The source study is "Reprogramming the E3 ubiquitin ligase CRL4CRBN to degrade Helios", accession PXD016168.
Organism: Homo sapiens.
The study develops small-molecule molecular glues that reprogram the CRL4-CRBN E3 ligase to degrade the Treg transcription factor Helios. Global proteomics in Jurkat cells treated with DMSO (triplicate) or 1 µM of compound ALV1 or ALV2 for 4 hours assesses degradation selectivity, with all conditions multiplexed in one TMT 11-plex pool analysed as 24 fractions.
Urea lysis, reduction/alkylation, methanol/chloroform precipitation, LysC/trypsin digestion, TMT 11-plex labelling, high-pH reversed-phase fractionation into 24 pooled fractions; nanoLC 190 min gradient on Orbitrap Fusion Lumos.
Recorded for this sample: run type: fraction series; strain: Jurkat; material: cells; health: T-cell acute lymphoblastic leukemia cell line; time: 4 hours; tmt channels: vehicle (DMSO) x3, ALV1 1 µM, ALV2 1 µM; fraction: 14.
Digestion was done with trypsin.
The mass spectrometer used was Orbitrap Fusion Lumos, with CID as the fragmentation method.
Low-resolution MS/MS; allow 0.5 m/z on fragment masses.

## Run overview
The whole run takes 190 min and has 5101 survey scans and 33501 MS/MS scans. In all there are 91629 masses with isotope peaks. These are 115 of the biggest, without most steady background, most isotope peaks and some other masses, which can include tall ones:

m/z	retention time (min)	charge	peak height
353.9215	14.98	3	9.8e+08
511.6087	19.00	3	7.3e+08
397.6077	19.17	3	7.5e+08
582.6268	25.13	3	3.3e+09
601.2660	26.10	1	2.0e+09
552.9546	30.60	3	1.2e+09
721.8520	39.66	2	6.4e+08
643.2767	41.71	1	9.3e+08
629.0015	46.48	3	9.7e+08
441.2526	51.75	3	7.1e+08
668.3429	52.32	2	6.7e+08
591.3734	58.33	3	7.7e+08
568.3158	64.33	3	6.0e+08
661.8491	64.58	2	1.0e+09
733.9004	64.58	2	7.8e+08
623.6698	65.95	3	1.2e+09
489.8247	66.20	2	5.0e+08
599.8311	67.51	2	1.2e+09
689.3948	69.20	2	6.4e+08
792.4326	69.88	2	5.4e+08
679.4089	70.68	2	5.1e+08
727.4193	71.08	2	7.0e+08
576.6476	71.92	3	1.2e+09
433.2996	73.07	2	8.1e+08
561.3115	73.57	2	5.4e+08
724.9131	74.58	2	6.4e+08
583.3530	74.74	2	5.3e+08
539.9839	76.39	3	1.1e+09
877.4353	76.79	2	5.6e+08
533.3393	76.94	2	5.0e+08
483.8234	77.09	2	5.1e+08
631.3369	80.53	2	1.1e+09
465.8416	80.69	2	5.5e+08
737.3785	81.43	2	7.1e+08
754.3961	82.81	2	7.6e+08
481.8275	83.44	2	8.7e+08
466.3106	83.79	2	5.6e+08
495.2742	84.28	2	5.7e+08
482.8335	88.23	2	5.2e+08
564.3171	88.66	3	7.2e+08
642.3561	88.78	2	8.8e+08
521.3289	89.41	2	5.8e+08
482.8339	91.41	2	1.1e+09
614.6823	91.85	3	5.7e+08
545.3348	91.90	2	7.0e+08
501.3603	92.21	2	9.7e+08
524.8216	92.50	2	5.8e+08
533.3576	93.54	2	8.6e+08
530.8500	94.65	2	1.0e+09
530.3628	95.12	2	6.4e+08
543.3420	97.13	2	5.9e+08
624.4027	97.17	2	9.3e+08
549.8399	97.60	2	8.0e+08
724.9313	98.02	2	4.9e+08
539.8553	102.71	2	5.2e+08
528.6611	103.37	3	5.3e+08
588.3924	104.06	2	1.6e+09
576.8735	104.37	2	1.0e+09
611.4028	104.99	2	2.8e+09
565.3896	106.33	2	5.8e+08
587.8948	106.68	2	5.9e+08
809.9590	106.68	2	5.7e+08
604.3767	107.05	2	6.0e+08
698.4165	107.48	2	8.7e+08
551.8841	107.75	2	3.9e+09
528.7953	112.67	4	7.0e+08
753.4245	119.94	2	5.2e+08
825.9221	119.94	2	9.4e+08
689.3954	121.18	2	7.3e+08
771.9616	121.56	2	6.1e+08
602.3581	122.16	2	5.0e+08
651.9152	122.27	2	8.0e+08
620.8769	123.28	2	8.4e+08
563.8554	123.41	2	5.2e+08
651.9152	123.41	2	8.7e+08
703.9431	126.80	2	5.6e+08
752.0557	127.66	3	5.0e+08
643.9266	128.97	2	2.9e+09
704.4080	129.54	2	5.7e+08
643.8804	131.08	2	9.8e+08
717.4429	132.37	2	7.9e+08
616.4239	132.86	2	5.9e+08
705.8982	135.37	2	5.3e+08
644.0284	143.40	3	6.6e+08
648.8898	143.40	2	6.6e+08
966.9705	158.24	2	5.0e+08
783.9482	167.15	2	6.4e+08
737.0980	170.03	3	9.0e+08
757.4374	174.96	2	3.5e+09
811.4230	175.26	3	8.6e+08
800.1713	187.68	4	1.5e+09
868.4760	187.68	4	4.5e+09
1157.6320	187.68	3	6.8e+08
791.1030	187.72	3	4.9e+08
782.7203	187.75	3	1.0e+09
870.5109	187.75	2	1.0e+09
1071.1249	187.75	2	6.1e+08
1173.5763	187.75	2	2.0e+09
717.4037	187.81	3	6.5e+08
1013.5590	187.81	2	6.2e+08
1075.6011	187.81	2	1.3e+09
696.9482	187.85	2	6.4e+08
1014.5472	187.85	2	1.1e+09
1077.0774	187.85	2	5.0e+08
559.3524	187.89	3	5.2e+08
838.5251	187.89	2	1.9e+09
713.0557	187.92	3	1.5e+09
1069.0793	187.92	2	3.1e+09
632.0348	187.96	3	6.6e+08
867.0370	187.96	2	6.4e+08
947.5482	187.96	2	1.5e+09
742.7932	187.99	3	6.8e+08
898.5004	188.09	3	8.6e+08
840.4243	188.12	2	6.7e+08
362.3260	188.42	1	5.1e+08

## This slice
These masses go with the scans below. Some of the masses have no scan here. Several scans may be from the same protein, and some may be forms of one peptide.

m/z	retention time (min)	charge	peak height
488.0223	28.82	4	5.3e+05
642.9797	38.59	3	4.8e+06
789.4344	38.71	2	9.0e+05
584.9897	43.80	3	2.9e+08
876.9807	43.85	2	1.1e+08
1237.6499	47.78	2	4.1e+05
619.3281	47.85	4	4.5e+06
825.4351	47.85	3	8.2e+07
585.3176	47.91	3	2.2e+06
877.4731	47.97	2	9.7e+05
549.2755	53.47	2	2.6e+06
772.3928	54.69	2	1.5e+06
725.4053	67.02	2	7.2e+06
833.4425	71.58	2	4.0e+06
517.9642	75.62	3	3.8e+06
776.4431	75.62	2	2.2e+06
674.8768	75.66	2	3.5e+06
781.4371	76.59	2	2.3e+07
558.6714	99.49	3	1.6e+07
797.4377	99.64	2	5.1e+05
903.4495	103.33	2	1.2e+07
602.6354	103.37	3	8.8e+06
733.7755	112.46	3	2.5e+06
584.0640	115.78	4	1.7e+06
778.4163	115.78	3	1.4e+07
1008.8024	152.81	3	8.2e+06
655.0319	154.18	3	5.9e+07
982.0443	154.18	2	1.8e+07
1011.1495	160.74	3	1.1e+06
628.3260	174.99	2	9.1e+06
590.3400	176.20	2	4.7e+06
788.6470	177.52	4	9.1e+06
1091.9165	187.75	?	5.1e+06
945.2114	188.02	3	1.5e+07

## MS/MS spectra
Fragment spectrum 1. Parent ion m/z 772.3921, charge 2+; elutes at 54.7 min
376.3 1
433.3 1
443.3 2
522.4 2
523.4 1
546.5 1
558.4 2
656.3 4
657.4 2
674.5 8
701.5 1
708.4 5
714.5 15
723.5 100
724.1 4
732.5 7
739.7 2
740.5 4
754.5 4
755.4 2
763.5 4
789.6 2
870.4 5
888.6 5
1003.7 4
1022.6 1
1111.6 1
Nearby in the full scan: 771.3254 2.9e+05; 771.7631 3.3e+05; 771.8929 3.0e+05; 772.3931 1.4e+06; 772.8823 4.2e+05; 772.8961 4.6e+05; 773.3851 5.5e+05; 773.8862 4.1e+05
What each peak is: {"y1": 376.3, "y2": 433.3, "y3": 546.5, "y4": 674.5, "y6": 888.6, "y7": 1003.7, "b4": 656.3, "b6": 870.4, "b8": 1111.6, "b3-H3PO4": 443.3, "b4-H3PO4": 558.4, "b5-H3PO4": 657.4, "prec-H3PO4^2": 723.5, "prec-H2O^2": 763.5}
Potential peptides:
* [+229.1629]-GS[+79.9663]SDVDQLGK[+229.1629] - weak, 50%
* [+229.1629]-GSS[+79.9663]DVDQLGK[+229.1629] - weak, 45%
Protein: Cyclin-dependent kinase 6 (CDK6, Q00534)

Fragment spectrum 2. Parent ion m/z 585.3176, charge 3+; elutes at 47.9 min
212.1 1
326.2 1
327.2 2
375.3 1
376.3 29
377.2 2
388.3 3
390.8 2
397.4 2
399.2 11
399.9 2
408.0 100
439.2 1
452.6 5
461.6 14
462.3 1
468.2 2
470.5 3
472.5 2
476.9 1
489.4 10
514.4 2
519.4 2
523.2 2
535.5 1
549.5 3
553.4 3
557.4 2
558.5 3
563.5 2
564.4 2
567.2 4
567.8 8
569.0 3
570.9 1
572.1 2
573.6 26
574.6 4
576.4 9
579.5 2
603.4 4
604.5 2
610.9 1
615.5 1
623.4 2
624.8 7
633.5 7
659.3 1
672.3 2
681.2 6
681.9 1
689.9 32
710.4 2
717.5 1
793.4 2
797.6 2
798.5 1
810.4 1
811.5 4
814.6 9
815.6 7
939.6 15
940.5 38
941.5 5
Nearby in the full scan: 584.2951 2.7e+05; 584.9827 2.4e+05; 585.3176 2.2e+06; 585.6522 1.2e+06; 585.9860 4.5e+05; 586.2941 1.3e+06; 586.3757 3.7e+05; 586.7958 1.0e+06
What each peak is: {"y1": 376.3, "y2": 489.4, "y3": 603.4, "y5": 814.6, "y5^2": 408.0, "b4": 710.4, "b5": 811.5, "b6": 940.5, "b8^2": 576.4, "b9^2": 633.5, "b10^2": 689.9, "y5-NH3": 797.6, "y8-H2O^2": 557.4, "y1+i": 377.2, "y5-NH3+i": 798.5, "b6+i": 941.5}
Potential peptides:
* [+229.1629]-Q[+0.9840]TYSTEPNNLK[+229.1629] - strong, 95%
Protein: Large ribosomal subunit protein eL28 (RPL28, P46779)

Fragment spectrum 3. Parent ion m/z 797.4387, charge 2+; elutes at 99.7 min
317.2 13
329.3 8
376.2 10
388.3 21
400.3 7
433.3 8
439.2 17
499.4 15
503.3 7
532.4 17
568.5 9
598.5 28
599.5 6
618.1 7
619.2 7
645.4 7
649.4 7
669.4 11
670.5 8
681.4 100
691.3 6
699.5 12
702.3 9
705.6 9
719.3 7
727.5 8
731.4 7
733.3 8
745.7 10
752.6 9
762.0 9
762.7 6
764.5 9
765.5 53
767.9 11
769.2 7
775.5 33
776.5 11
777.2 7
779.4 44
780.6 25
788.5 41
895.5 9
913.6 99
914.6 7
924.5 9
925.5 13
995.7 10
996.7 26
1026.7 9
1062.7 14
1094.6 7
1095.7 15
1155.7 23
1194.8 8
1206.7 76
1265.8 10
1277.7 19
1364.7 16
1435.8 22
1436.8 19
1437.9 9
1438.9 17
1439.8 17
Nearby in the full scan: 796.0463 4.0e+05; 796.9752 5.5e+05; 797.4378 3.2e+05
What each peak is: {"y3": 439.2, "y4": 568.5, "y5": 681.4, "y7": 895.5, "y8": 996.7, "y10": 1206.7, "y11": 1277.7, "b1": 317.2, "b2": 388.3, "b4": 598.5, "b5": 699.5, "b7": 913.6, "b8": 1026.7, "b9": 1155.7, "y6-NH3": 779.4, "prec-H2O^2": 788.5, "b4+i": 599.5, "b7+i": 914.6}
Potential peptides:
* [+229.1629]-SAPITVDIEYTR - very strong, 99%
Protein: DNA-directed RNA polymerase III subunit RPC2 (POLR3B, Q9NW08)

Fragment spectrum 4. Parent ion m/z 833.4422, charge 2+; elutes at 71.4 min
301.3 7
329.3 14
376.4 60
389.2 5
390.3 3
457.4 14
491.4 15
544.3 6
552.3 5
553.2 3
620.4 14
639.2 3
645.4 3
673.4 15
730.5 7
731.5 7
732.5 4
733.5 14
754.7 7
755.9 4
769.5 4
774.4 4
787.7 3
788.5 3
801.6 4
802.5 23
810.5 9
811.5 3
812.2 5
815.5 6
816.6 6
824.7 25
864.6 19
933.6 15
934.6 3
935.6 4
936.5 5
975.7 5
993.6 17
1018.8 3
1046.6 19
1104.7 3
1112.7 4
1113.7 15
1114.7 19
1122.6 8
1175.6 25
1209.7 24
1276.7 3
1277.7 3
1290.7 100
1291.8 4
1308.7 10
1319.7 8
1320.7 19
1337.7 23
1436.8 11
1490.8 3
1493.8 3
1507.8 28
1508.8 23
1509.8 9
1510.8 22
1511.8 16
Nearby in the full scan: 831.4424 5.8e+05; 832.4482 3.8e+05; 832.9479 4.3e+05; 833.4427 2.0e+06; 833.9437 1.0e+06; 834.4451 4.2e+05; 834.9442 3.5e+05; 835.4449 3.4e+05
What each peak is: {"y1": 376.4, "y2": 491.4, "y3": 620.4, "y4": 733.5, "y5": 864.6, "y6": 993.6, "y7": 1122.6, "y8": 1209.7, "y9": 1337.7, "b1": 329.3, "b2": 457.4, "b3": 544.3, "b4": 673.4, "b5": 802.5, "b6": 933.6, "b7": 1046.6, "b8": 1175.6, "b9": 1290.7, "y6-H2O": 975.7, "y7-H2O": 1104.7, "y9-H2O": 1319.7, "y9-NH3": 1320.7, "a1": 301.3, "a4": 645.4, "a5": 774.4, "prec-H2O^2": 824.7, "b6+i": 934.6, "b9+i": 1291.8}
Potential peptides:
* [+229.1629]-VQSEEMLEDK[+229.1629] - very strong, 99%
Protein: Probable ATP-dependent RNA helicase DHX37 (DHX37, Q8IY37)

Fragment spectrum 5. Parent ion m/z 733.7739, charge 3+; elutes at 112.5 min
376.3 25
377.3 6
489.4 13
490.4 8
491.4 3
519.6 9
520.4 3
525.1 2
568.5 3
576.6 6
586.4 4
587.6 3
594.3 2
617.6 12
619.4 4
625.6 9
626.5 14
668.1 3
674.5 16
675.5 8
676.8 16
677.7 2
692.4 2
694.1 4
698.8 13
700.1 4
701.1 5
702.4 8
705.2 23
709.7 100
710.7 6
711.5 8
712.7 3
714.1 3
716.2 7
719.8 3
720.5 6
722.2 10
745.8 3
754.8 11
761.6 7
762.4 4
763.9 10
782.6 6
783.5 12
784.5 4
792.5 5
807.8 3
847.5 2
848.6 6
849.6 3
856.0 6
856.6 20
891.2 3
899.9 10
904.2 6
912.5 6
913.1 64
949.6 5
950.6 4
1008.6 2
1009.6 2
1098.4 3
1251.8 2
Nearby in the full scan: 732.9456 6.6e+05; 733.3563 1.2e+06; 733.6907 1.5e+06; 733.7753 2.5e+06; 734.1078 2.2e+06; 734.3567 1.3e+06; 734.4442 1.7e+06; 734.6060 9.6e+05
What each peak is: {"y1": 376.3, "y2": 489.4, "y4": 674.5, "y5": 761.6, "y6": 848.6, "y7": 949.6, "y8^2": 525.1, "b3": 586.4, "b10^2": 676.8, "b12^2": 763.9, "b14^2": 856.0, "b3-H2O": 568.5, "y1+i": 377.3, "y4+i": 675.5, "y5+i": 762.4, "y6+i": 849.6, "y7+i": 950.6}
Potential peptides:
* DLK[+229.1629]PQNILVTSSGQIK[+229.1629] - very strong, 99%
Protein: Cyclin-dependent kinase 6 (CDK6, Q00534)

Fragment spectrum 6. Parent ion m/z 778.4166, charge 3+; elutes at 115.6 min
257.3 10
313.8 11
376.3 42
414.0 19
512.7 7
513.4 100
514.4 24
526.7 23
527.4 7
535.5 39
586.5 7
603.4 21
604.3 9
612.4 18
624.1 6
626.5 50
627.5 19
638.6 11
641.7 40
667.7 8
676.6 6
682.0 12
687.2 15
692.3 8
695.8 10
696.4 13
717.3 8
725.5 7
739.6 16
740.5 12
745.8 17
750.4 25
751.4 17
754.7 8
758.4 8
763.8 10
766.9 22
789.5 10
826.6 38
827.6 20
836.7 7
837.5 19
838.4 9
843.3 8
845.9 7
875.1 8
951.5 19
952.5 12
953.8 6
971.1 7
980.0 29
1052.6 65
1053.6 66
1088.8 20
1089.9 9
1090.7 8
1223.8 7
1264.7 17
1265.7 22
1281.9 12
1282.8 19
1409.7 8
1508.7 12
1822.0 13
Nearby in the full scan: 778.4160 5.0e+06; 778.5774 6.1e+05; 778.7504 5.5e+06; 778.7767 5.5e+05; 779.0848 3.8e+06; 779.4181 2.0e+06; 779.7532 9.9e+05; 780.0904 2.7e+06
What each peak is: {"y1": 376.3, "y2": 513.4, "y2^2": 257.3, "y3": 626.5, "y3^2": 313.8, "y4": 739.6, "y5": 826.6, "y5^2": 414.0, "y8^2": 535.5, "y10": 1281.9, "y10^2": 641.7, "y11^2": 692.3, "b3": 603.4, "b4": 750.4, "b5": 837.5, "b6": 951.5, "b7": 1052.6, "b9": 1264.7, "b10^2": 676.6, "b12^2": 754.7, "b3-NH3": 586.5, "b9-H2O^2": 624.1, "b10-H2O^2": 667.7, "y2+i": 514.4, "b3+i": 604.3, "y3+i": 627.5, "y5+i": 827.6, "b5+i": 838.4, "b6+i": 952.5}
Potential peptides:
* [+229.1629]-NMQFSNTPDSGVSLLHK[+229.1629] - very strong, 99%
Protein: Intersectin-2 (ITSN2, Q9NZM3)

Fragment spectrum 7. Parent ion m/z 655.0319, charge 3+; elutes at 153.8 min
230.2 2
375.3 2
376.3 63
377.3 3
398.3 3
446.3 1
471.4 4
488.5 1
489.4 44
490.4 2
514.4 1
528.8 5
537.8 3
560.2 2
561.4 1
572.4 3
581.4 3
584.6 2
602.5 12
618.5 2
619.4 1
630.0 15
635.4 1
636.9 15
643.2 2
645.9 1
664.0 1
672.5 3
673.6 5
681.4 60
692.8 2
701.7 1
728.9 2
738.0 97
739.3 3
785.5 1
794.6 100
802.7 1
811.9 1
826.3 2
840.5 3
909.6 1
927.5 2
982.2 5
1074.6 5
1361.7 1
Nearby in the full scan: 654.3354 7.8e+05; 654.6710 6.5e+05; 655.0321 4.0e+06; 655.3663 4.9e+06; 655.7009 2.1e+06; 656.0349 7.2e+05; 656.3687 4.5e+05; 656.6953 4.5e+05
What each peak is: {"y1": 376.3, "y2": 489.4, "y3": 602.5, "y4": 673.6, "b2": 398.3, "b5": 739.3, "b6": 840.5, "b7": 927.5, "b8": 1074.6, "b8^2": 537.8, "b9^2": 581.4, "b11": 1361.7, "b11^2": 681.4, "b12^2": 738.0, "b13^2": 794.6, "y2-H2O": 471.4, "y3-H2O": 584.6, "b8-H2O^2": 528.8, "b9-H2O^2": 572.4, "b10-H2O^2": 636.9, "b11-H2O^2": 672.5, "b12-H2O^2": 728.9, "y1+i": 377.3, "y2+i": 490.4}
Potential peptides:
* [+229.1629]-PAPDETSFSEALLK[+229.1629] - very strong, 99%
Protein: Interleukin enhancer-binding factor 2 (ILF2, Q12905)

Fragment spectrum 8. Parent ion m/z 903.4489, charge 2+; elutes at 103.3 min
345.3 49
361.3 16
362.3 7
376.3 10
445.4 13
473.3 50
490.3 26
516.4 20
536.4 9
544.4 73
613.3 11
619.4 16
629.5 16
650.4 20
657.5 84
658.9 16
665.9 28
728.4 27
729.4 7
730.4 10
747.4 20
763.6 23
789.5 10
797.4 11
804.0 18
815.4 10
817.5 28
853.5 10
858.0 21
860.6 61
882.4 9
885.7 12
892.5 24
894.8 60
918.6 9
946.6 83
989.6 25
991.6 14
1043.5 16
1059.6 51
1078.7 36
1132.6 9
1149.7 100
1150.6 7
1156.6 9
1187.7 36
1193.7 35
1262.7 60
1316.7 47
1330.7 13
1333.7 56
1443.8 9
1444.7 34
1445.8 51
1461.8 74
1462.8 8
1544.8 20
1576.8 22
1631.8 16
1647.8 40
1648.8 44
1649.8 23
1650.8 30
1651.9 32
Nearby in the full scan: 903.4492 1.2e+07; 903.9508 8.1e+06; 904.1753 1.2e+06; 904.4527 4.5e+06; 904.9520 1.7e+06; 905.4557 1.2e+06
What each peak is: {"y3": 361.3, "y4": 490.3, "y5": 619.4, "y6": 747.4, "y7": 860.6, "y8": 989.6, "y9": 1149.7, "y10": 1262.7, "y11": 1333.7, "y12": 1461.8, "b1": 345.3, "b2": 473.3, "b3": 544.4, "b4": 657.5, "b5": 817.5, "b6": 946.6, "b7": 1059.6, "b8": 1187.7, "b9": 1316.7, "b10": 1445.8, "b11": 1544.8, "b12": 1631.8, "y6-NH3": 730.4, "y9-NH3": 1132.6, "y12-H2O": 1443.8, "a2": 445.4, "a3": 516.4, "a4": 629.5, "a5": 789.5, "prec-H2O^2": 894.8, "y9+i": 1150.6, "y12+i": 1462.8}
Potential peptides:
* [+229.1629]-DQAIC[+57.0215]ELQEEVSR - very strong, 99%
Protein: Microtubule organization protein AKNA (AKNA, Q7Z591)

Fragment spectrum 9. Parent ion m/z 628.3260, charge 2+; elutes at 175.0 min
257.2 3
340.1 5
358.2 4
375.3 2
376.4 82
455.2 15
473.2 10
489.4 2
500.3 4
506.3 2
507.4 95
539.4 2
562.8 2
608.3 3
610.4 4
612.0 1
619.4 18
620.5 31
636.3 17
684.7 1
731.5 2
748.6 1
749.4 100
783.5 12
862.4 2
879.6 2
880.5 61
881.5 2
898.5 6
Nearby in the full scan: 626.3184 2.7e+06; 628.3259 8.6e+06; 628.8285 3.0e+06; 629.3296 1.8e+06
What each peak is: {"y1": 376.4, "y2": 539.4, "y3-H2O": 620.5, "b3-H2O": 358.2, "b7 or y5": 880.5, "prec-H2O^2": 619.4}
Potential peptides:
* [+42.0106]-M[+15.9949]ADLEVYK[+229.1629] - weak, 50%
* [+229.1629]-EM[+15.9949]IFNAER with an M+1 precursor - very weak, 5%
* none of these - weak, 45%
Protein: 1-phosphatidylinositol 4,5-bisphosphate phosphodiesterase eta-1 (PLCH1, Q4KWH8), if the peptide is right

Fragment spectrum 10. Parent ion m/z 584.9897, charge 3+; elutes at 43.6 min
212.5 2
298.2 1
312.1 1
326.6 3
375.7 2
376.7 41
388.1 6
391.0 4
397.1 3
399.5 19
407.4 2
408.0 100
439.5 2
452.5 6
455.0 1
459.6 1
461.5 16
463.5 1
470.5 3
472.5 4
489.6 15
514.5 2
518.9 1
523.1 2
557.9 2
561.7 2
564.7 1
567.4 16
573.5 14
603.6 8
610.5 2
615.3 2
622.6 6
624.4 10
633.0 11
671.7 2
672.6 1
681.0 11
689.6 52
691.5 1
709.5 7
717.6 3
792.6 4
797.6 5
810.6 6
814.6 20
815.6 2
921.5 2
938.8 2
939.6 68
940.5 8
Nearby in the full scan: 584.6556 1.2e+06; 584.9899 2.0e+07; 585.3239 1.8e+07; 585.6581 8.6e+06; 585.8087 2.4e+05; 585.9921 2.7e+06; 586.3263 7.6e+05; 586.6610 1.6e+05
Against scan 2, this peptide measures about 0.98 Da lighter. The peaks in common include that scan's b9^2, b10^2, y1, y2, y3, y5 and y5^2.
What each peak is: {"y1": 376.7, "y2": 489.6, "y3": 603.6, "y4": 717.6, "y5": 814.6, "y5^2": 408.0, "y7^2": 523.1, "b3": 622.6, "b4": 709.5, "b5": 810.6, "b6": 939.6, "b6^2": 470.5, "b9^2": 633.0, "b10^2": 689.6, "y5-NH3": 797.6, "y5-NH3^2": 399.5, "b5-H2O": 792.6, "b6-H2O^2": 461.5, "y5+i": 815.6, "b6+i": 940.5}
Potential peptides:
* [+229.1629]-QTYSTEPNNLK[+229.1629] - very strong, 99%
Protein: Large ribosomal subunit protein eL28 (RPL28, P46779)

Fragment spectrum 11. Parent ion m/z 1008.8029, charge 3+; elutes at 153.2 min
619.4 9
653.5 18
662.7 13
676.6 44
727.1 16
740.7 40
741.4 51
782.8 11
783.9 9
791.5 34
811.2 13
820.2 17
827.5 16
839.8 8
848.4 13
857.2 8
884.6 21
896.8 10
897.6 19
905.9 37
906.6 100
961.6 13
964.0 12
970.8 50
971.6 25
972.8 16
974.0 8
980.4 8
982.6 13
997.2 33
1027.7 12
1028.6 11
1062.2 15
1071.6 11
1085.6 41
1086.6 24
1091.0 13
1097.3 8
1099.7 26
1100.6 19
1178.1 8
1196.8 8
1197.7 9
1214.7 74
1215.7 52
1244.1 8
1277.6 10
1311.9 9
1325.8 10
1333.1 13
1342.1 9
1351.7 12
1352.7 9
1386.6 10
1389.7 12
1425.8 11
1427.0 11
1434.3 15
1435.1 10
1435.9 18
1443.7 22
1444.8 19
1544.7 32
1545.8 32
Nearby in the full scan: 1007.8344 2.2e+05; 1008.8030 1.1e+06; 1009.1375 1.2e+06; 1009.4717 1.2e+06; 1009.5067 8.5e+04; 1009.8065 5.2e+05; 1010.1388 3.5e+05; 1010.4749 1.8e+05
What each peak is: {"y3": 653.5, "y5": 827.5, "y6": 884.6, "y7": 971.6, "y8": 1028.6, "y9": 1085.6, "y12": 1386.6, "y13": 1443.7, "y14": 1544.7, "b3": 619.4, "b9": 1351.7, "b9^2": 676.6, "b11^2": 791.5, "b12^2": 820.2, "b13^2": 848.4, "b17^2": 1027.7, "b12-H2O^2": 811.2, "b13-H2O^2": 839.8, "b15-H2O^2": 961.6, "b18-H2O^2": 1062.2, "y16^2 or b14^2": 905.9, "b15^2 or b6": 970.8, "b7 or b19^2": 1099.7, "b8-H2O or y10-H2O": 1196.8, "y10-NH3 or b8-NH3": 1197.7, "y10 or b8": 1214.7, "y9+i": 1086.6, "b9+i": 1352.7, "y13+i": 1444.8, "y14+i": 1545.8}
Potential peptides:
* [+229.1629]-LEFFGFEDHETGGDEGGSGSSNYK[+229.1629] - very strong, 99%
Protein: Wings apart-like protein homolog (WAPL, Q7Z5K2)

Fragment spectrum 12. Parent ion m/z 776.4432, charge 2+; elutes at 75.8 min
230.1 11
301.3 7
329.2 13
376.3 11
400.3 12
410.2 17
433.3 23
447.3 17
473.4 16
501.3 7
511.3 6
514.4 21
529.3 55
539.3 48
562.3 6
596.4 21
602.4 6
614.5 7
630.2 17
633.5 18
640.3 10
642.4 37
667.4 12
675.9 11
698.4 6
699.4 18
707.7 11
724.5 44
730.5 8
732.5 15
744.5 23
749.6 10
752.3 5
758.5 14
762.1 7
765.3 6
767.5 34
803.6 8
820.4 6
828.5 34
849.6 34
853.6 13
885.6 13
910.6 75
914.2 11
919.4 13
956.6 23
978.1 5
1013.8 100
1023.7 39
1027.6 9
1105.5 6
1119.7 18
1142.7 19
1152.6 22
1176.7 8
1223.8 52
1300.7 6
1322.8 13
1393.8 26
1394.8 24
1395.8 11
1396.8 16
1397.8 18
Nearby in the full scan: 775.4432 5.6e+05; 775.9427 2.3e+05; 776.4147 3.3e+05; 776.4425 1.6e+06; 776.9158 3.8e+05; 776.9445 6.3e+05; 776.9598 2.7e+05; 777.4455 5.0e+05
What each peak is: {"y1": 376.3, "y2": 433.3, "y3": 596.4, "y4": 667.4, "y5": 724.5, "y6": 853.6, "y7": 910.6, "y8": 1023.7, "y9": 1152.6, "y10": 1223.8, "b1": 329.2, "b2": 400.3, "b3": 529.3, "b4": 642.4, "b5": 699.4, "b6": 828.5, "b7": 885.6, "b8": 956.6, "b9": 1119.7, "b10": 1176.7, "b3-H2O": 511.3, "a1": 301.3, "a3": 501.3, "a4": 614.5, "prec-H2O^2": 767.5}
Potential peptides:
* [+229.1629]-VAEIGEGAYGK[+229.1629] - very strong, 99%
Protein: Cyclin-dependent kinase 6 (CDK6, Q00534)

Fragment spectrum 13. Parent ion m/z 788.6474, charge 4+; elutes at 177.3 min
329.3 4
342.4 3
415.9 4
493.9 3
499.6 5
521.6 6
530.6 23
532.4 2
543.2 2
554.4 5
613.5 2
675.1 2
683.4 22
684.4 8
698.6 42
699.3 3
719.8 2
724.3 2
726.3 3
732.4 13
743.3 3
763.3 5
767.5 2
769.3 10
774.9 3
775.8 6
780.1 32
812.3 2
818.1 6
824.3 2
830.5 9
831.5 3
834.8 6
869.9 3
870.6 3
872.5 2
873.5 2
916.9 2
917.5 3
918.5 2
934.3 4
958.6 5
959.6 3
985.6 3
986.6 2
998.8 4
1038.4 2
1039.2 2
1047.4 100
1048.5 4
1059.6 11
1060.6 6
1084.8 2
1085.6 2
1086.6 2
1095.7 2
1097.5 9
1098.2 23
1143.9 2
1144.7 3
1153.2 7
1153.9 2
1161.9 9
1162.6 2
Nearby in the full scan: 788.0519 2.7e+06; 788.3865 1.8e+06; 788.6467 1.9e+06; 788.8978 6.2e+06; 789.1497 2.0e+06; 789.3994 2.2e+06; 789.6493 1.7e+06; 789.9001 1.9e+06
What each peak is: {"y14^2": 869.9, "y17^2": 1047.4, "y17^3": 698.6, "y18^2": 1097.5, "y18^3": 732.4, "y19^2": 1161.9, "b1": 329.3, "b3": 554.4, "b4": 683.4, "b5": 830.5, "b6": 958.6, "b7": 1059.6, "b7^2": 530.6, "b4+i": 684.4, "b5+i": 831.5, "b6+i": 959.6, "b7+i": 1060.6}
Potential peptides:
* [+229.1629]-VPQEFQTPEQATELVHQLQEDYHR - very strong, 99%
Protein: Microtubule organization protein AKNA (AKNA, Q7Z591)

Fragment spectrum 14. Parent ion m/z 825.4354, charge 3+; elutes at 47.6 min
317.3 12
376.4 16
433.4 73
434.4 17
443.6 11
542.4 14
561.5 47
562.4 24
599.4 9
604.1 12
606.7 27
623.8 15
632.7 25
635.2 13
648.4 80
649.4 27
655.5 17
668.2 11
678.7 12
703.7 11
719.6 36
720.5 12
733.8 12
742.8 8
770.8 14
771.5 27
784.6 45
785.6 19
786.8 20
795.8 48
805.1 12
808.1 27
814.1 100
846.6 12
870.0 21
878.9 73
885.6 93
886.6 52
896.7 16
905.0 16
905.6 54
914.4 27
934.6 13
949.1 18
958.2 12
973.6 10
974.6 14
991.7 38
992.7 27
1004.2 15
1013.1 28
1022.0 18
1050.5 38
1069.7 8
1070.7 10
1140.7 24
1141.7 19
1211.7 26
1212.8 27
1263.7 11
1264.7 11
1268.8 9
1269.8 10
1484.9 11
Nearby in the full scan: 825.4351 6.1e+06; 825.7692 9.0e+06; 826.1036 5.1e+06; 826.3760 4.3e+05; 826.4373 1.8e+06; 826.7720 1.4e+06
What each peak is: {"y1": 376.4, "y2": 433.4, "y3": 561.5, "y4": 648.4, "y5": 719.6, "y7": 934.6, "y8": 991.7, "y10^2": 604.1, "y11": 1263.7, "y11^2": 632.7, "y12^2": 668.2, "y13^2": 703.7, "y15^2": 795.8, "b1": 317.3, "b4": 542.4, "b5": 655.5, "b6": 784.6, "b7": 885.6, "b9": 1069.7, "b10": 1140.7, "b11": 1211.7, "b11^2": 606.7, "b12": 1268.8, "b12^2": 635.2, "b13^2": 678.7, "b14^2": 742.8, "b17^2": 878.9, "b21^2": 1050.5, "y8-H2O": 973.6, "y21-H2O^2": 1070.7, "y2+i": 434.4, "y4+i": 649.4, "y5+i": 720.5, "b6+i": 785.6, "b7+i": 886.6, "y8+i": 992.7, "b10+i": 1141.7, "y11+i": 1264.7}
Potential peptides:
* [+229.1629]-SPGALETPSAAGSQGNTASQGK[+229.1629] - very strong, 99%
Protein: PALM2-AKAP2 fusion protein (PALM2AKAP2, Q9Y2D5)

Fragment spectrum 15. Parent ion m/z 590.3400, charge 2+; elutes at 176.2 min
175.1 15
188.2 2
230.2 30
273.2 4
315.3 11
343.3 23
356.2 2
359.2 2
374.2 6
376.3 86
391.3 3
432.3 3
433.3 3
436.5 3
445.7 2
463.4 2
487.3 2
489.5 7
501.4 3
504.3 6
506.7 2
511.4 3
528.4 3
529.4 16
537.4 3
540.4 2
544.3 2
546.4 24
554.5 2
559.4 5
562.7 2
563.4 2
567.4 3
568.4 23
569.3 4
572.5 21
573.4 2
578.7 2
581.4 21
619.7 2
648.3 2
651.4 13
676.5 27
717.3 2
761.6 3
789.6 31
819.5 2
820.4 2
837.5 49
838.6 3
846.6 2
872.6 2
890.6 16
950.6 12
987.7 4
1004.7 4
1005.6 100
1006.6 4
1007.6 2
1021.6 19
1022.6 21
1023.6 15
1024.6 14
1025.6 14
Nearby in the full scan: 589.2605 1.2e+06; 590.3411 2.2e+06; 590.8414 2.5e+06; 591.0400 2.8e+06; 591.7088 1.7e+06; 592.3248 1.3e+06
What each peak is: {"y1": 175.1, "y3": 391.3, "y4": 504.3, "y5": 651.4, "y6": 837.5, "b1": 343.3, "b2": 529.4, "b3": 676.5, "b4": 789.6, "b5": 890.6, "b6": 1005.6, "y2-NH3": 273.2, "y3-NH3": 374.2, "y4-NH3": 487.3, "y6-H2O": 819.5, "b2-H2O": 511.4, "b5-H2O": 872.6, "b6-H2O": 987.7, "a1": 315.3, "a2": 501.4, "a4": 761.6, "prec-H2O^2": 581.4, "y6+i": 838.6, "b6+i": 1006.6}
Potential peptides:
* [+229.1629]-LWFLTDR - very strong, 99%
Protein: N-acetylaspartylglutamate synthase A (RIMKLA, Q8IXN7) (or a close relative)

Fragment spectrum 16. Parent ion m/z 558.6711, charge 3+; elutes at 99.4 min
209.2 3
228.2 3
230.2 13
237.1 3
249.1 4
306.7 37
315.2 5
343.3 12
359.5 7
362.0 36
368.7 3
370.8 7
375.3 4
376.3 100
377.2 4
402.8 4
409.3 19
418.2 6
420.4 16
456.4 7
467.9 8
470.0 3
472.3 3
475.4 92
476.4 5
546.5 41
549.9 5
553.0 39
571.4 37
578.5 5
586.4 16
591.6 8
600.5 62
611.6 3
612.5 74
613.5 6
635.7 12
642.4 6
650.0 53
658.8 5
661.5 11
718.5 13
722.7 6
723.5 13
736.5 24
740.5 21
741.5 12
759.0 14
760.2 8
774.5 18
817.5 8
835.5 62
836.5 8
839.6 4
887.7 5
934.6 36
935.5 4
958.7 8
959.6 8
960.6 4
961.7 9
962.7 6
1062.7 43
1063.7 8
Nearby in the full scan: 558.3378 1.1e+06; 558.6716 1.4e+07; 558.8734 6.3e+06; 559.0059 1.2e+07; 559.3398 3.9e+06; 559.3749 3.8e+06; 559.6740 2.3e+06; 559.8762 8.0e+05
What each peak is: {"y1": 376.3, "y2": 475.4, "y3": 612.5, "y3^2": 306.7, "y4": 740.5, "y4^2": 370.8, "y5": 839.6, "y5^2": 420.4, "y6^2": 470.0, "b2": 472.3, "b4": 736.5, "b5": 835.5, "b5^2": 418.2, "b6": 934.6, "b6^2": 467.9, "b7": 1062.7, "b8^2": 600.5, "b9^2": 650.0, "y4-NH3": 723.5, "b4-H2O": 718.5, "b5-H2O": 817.5, "b5-H2O^2": 409.3, "prec-H2O^3": 553.0, "y1+i": 377.2, "y2+i": 476.4, "y3+i": 613.5, "y4+i": 741.5, "b5+i": 836.5, "b6+i": 935.5, "b7+i": 1063.7}
Potential peptides:
* [+229.1629]-ELYTVVQHVK[+229.1629] - very strong, 99%
Protein: Wings apart-like protein homolog (WAPL, Q7Z5K2)

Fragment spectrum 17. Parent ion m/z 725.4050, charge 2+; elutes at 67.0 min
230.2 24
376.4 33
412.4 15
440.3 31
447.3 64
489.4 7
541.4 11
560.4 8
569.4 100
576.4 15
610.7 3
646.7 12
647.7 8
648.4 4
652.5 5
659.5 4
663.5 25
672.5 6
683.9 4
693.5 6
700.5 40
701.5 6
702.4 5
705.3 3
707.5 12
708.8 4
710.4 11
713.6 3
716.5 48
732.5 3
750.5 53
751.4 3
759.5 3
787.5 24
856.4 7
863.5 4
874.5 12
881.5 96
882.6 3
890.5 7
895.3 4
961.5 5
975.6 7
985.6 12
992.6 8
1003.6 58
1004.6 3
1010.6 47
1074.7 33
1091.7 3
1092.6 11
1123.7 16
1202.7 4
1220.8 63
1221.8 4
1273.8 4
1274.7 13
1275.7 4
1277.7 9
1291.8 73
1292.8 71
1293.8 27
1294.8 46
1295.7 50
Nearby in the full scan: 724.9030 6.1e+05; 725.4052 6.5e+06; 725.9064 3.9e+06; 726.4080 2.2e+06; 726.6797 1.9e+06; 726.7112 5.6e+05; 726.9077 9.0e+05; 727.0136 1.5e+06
What each peak is: {"y1": 376.4, "y2": 447.3, "y3": 576.4, "y4": 663.5, "y5": 750.5, "y6": 881.5, "y7": 1010.6, "y8": 1123.7, "b2": 440.3, "b3": 569.4, "b4": 700.5, "b5": 787.5, "b6": 874.5, "b7": 1003.6, "b8": 1074.7, "y5-H2O": 732.5, "y6-H2O": 863.5, "y7-H2O": 992.6, "b7-H2O": 985.6, "a2": 412.4, "a3": 541.4, "a4": 672.5, "a5": 759.5, "a7": 975.6, "prec-H2O^2": 716.5, "b4+i": 701.5, "y5+i": 751.4, "y6+i": 882.6, "b7+i": 1004.6}
Potential peptides:
* [+229.1629]-PLEMSSEAK[+229.1629] - very strong, 99%
Protein: StAR-related lipid transfer protein 7, mitochondrial (STARD7, Q9NQZ5)

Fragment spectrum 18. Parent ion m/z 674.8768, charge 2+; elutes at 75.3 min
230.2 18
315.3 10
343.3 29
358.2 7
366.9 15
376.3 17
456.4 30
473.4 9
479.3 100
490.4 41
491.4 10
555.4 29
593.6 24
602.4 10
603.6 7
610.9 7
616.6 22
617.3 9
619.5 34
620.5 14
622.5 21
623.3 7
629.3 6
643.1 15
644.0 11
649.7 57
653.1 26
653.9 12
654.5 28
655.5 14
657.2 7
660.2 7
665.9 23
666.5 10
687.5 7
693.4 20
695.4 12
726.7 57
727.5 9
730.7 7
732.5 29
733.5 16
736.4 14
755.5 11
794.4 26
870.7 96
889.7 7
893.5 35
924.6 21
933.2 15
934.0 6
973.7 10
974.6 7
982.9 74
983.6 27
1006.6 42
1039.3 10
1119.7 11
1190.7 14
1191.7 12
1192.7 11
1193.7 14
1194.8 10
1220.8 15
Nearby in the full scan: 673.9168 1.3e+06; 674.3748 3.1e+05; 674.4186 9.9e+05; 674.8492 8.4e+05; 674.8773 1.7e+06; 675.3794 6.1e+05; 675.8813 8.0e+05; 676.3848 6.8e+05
What each peak is: {"y4": 479.3, "y6": 695.4, "y7": 794.4, "y8": 893.5, "y9": 1006.6, "b1": 343.3, "b2": 456.4, "b3": 555.4, "b4": 654.5, "b5": 755.5, "b6": 870.7, "a1": 315.3, "prec-H2O^2": 665.9, "b4+i": 655.5}
Potential peptides:
* [+229.1629]-LIVVTDSC[+57.0215]GR - very strong, 99%
Protein: Zinc finger and SCAN domain-containing protein 26 (ZSCAN26, Q16670)

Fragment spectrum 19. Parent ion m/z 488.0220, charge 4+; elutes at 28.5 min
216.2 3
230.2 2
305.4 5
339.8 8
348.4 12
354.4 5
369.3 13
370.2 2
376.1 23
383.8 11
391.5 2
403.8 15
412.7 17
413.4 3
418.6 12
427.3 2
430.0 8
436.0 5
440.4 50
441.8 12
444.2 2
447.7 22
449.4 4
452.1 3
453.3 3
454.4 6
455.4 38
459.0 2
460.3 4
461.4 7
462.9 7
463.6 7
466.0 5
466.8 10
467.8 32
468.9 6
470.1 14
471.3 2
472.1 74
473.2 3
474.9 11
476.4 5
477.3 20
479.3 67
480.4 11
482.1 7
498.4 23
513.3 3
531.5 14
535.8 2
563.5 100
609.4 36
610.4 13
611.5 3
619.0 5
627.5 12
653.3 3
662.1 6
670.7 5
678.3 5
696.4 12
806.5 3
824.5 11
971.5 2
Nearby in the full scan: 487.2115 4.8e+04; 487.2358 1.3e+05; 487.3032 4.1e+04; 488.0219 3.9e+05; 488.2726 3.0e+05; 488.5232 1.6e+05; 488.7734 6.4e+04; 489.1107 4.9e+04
What each peak is: {"y2": 513.3, "y3": 610.4, "y4^2": 383.8, "y5^2": 440.4, "y7^2": 563.5, "y7^3": 376.1, "y8^2": 627.5, "y8^3": 418.6, "y9^3": 447.7, "b3": 609.4, "b4": 696.4, "b5": 824.5, "b6": 971.5, "b7^2": 535.8, "b4-H2O": 678.3, "b5-H2O": 806.5, "b6-H2O^2": 477.3, "y3+i": 611.5}
Potential peptides:
* [+229.1629]-SYESQM[+15.9949]VIRPHK[+229.1629] - very strong, 99%
Protein: StAR-related lipid transfer protein 7, mitochondrial (STARD7, Q9NQZ5)

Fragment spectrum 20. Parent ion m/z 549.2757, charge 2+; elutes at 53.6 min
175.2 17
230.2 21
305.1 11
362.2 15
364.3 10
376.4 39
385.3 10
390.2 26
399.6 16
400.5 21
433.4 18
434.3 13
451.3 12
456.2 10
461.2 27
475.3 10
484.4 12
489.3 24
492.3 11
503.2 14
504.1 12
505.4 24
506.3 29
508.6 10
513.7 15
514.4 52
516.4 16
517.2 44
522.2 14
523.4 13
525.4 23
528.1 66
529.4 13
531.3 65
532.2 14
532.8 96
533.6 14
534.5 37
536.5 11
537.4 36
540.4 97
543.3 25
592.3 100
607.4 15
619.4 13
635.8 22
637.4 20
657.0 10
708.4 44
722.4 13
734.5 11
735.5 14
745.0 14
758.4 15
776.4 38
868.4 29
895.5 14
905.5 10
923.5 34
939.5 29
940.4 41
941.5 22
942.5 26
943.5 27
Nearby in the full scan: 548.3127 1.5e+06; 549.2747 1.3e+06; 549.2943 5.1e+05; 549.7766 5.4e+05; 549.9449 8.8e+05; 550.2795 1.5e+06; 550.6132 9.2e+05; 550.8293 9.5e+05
What each peak is: {"y1": 175.2, "y4": 506.3, "y5": 637.4, "y6": 708.4, "b1": 390.2, "b2": 461.2, "b3": 592.3, "b5": 776.4, "b6": 923.5, "y4-NH3": 489.3, "b5-H2O": 758.4, "b6-H2O": 905.5, "a1": 362.2, "a2": 433.4, "prec-H2O^2": 540.4}
Potential peptides:
* [+229.1629]-C[+57.0215]AMPSFR - strong, 95%
Protein: Wings apart-like protein homolog (WAPL, Q7Z5K2)

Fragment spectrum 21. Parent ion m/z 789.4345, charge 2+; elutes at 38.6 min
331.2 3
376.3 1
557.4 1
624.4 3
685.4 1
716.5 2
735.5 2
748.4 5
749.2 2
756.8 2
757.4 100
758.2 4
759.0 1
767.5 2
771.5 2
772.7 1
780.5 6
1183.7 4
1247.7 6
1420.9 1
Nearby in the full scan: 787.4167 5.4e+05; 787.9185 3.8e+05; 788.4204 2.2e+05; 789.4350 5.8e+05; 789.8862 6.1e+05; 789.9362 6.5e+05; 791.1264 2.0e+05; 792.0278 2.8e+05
What each peak is: {"y1": 376.3, "y8": 1247.7, "y8^2": 624.4, "b1": 331.2, "b3": 557.4, "b4": 685.4}
Potential peptides:
* [+229.1629]-TPEQIM[+15.9949]QEK[+229.1629] - strong, 90%
Protein: Centromere protein H (CENPH, Q9H3R5)

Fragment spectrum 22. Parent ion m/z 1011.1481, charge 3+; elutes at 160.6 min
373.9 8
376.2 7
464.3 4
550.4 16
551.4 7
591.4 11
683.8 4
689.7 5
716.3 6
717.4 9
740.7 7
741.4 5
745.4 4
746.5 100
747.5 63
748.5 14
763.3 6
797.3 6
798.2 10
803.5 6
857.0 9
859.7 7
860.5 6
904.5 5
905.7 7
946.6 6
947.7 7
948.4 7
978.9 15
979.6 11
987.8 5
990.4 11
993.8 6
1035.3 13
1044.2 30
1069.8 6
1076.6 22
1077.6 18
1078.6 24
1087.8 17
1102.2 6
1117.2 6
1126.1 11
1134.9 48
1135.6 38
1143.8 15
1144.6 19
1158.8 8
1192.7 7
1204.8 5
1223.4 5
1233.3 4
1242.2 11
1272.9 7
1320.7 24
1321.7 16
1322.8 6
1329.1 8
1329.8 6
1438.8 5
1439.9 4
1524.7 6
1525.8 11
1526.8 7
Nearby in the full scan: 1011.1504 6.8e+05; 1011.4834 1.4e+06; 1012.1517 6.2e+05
What each peak is: {"y1": 376.2, "y3": 550.4, "y5": 746.5, "y5^2": 373.9, "y6": 859.7, "y7": 946.6, "y20^2": 1158.8, "y21^2": 1223.4, "b4": 716.3, "b5": 803.5, "b6": 904.5, "b8": 1076.6, "b10": 1320.7, "b12": 1524.7, "b19^2": 1143.8, "y12-H2O^2": 745.4, "b19-H2O^2": 1134.9, "b16^2 or y16^2": 978.9, "y3+i": 551.4, "y5+i": 747.5, "b8+i": 1077.6, "b10+i": 1321.7}
Potential peptides:
* [+229.1629]-VEEESTGDPFGFDSDDESLPVSSK[+229.1629] - very strong, 99%
Protein: Wings apart-like protein homolog (WAPL, Q7Z5K2)

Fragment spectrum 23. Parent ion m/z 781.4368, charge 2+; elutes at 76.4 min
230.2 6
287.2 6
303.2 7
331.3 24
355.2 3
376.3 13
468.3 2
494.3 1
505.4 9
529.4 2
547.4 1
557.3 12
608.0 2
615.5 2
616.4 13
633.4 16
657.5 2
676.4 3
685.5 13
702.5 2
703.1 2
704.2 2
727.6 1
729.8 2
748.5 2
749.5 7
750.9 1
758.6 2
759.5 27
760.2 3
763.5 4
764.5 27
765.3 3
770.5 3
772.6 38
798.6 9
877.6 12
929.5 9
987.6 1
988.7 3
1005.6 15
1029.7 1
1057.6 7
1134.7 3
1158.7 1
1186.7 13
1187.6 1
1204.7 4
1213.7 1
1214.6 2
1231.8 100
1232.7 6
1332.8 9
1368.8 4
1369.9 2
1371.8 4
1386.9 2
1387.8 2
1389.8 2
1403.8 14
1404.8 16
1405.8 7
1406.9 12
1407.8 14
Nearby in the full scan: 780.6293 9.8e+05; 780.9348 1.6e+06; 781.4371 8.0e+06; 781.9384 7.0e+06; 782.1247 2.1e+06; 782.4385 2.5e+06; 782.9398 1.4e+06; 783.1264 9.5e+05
Relative to scan 21, this peptide measures about 16.00 Da lighter. Shared peaks include that scan's b1, b3, b4 and y1. Shifted by that mass: scan 21's y8 to 1231.8.
What each peak is: {"y1": 376.3, "y2": 505.4, "y3": 633.4, "y4": 764.5, "y5": 877.6, "y6": 1005.6, "y7": 1134.7, "y8": 1231.8, "b1": 331.3, "b3": 557.3, "b4": 685.5, "b5": 798.6, "b6": 929.5, "b7": 1057.6, "b8": 1186.7, "y6-H2O": 987.6, "y6-NH3": 988.7, "y8-H2O": 1213.7, "y8-NH3": 1214.6, "a1": 303.2, "a5": 770.5, "y3-NH3 or y8^2": 616.4, "prec-H2O^2": 772.6, "y4+i": 765.3, "b8+i": 1187.6, "y8+i": 1232.7}
Potential peptides:
* [+229.1629]-TPEQIMQEK[+229.1629] - very strong, 99%
Protein: Centromere protein H (CENPH, Q9H3R5)

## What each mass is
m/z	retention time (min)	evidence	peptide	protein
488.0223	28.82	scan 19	[+229.1629]-SYESQM[+15.9949]VIRPHK[+229.1629]	STARD7
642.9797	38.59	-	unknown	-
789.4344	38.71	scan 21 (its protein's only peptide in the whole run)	[+229.1629]-TPEQIM[+15.9949]QEK[+229.1629]	CENPH (rests on one peptide)
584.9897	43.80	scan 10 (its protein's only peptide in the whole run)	[+229.1629]-QTYSTEPNNLK[+229.1629]	RPL28 (rests on one peptide)
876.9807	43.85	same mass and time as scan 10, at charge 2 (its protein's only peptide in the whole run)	[+229.1629]-QTYSTEPNNLK[+229.1629]	RPL28 (rests on one peptide)
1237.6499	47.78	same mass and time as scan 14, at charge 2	[+229.1629]-SPGALETPSAAGSQGNTASQGK[+229.1629]	PALM2AKAP2
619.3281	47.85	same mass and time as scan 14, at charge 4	[+229.1629]-SPGALETPSAAGSQGNTASQGK[+229.1629]	PALM2AKAP2
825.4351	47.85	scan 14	[+229.1629]-SPGALETPSAAGSQGNTASQGK[+229.1629]	PALM2AKAP2
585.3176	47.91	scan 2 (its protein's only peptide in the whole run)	[+229.1629]-Q[+0.9840]TYSTEPNNLK[+229.1629]	RPL28 (rests on one peptide)
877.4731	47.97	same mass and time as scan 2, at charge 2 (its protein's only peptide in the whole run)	[+229.1629]-Q[+0.9840]TYSTEPNNLK[+229.1629]	RPL28 (rests on one peptide)
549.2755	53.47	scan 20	[+229.1629]-C[+57.0215]AMPSFR	WAPL
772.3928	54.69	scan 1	[+229.1629]-GS[+79.9663]SDVDQLGK[+229.1629] (site uncertain)	CDK6
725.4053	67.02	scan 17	[+229.1629]-PLEMSSEAK[+229.1629]	STARD7
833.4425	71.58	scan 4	[+229.1629]-VQSEEMLEDK[+229.1629]	DHX37
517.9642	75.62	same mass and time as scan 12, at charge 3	[+229.1629]-VAEIGEGAYGK[+229.1629]	CDK6
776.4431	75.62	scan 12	[+229.1629]-VAEIGEGAYGK[+229.1629]	CDK6
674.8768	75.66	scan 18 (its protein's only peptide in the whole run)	[+229.1629]-LIVVTDSC[+57.0215]GR	ZSCAN26 (rests on one peptide)
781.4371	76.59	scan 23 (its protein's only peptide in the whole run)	[+229.1629]-TPEQIMQEK[+229.1629]	CENPH (rests on one peptide)
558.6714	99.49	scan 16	[+229.1629]-ELYTVVQHVK[+229.1629]	WAPL
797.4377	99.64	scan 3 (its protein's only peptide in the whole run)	[+229.1629]-SAPITVDIEYTR	POLR3B (rests on one peptide)
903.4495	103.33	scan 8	[+229.1629]-DQAIC[+57.0215]ELQEEVSR	AKNA
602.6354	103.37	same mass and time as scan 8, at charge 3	[+229.1629]-DQAIC[+57.0215]ELQEEVSR	AKNA
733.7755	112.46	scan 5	DLK[+229.1629]PQNILVTSSGQIK[+229.1629]	CDK6
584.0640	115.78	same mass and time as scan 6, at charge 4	[+229.1629]-NMQFSNTPDSGVSLLHK[+229.1629]	ITSN2
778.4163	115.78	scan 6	[+229.1629]-NMQFSNTPDSGVSLLHK[+229.1629]	ITSN2
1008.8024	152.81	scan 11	[+229.1629]-LEFFGFEDHETGGDEGGSGSSNYK[+229.1629]	WAPL
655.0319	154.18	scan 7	[+229.1629]-PAPDETSFSEALLK[+229.1629]	ILF2
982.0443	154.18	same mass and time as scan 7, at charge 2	[+229.1629]-PAPDETSFSEALLK[+229.1629]	ILF2
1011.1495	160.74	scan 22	[+229.1629]-VEEESTGDPFGFDSDDESLPVSSK[+229.1629]	WAPL
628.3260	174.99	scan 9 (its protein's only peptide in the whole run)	[+42.0106]-M[+15.9949]ADLEVYK[+229.1629] (only a guess)	PLCH1, if the peptide is right (rests on one peptide)
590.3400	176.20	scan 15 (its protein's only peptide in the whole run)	[+229.1629]-LWFLTDR	RIMKLA (or a close relative) (rests on one peptide)
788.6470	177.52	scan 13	[+229.1629]-VPQEFQTPEQATELVHQLQEDYHR	AKNA
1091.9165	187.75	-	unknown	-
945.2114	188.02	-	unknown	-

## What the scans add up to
- Scans 1, 5 and 12: 3 peptides of Cyclin-dependent kinase 6 (CDK6, Q00534). These scans cover residues 16-26, 145-160 and 221-230 of its 326 residues.
- Scans 8 and 13: 2 peptides of Microtubule organization protein AKNA (AKNA, Q7Z591). These scans cover residues 429-452 and 1074-1086 of its 1439 residues.
- Scans 11, 16, 20 and 22: 4 peptides of Wings apart-like protein homolog (WAPL, Q7Z5K2). These scans cover residues 64-87, 426-449, 631-640 and 685-691 of its 1190 residues.
- Scans 17 and 19: 2 peptides of StAR-related lipid transfer protein 7, mitochondrial (STARD7, Q9NQZ5). These scans cover residues 266-277 and 340-348 of its 370 residues.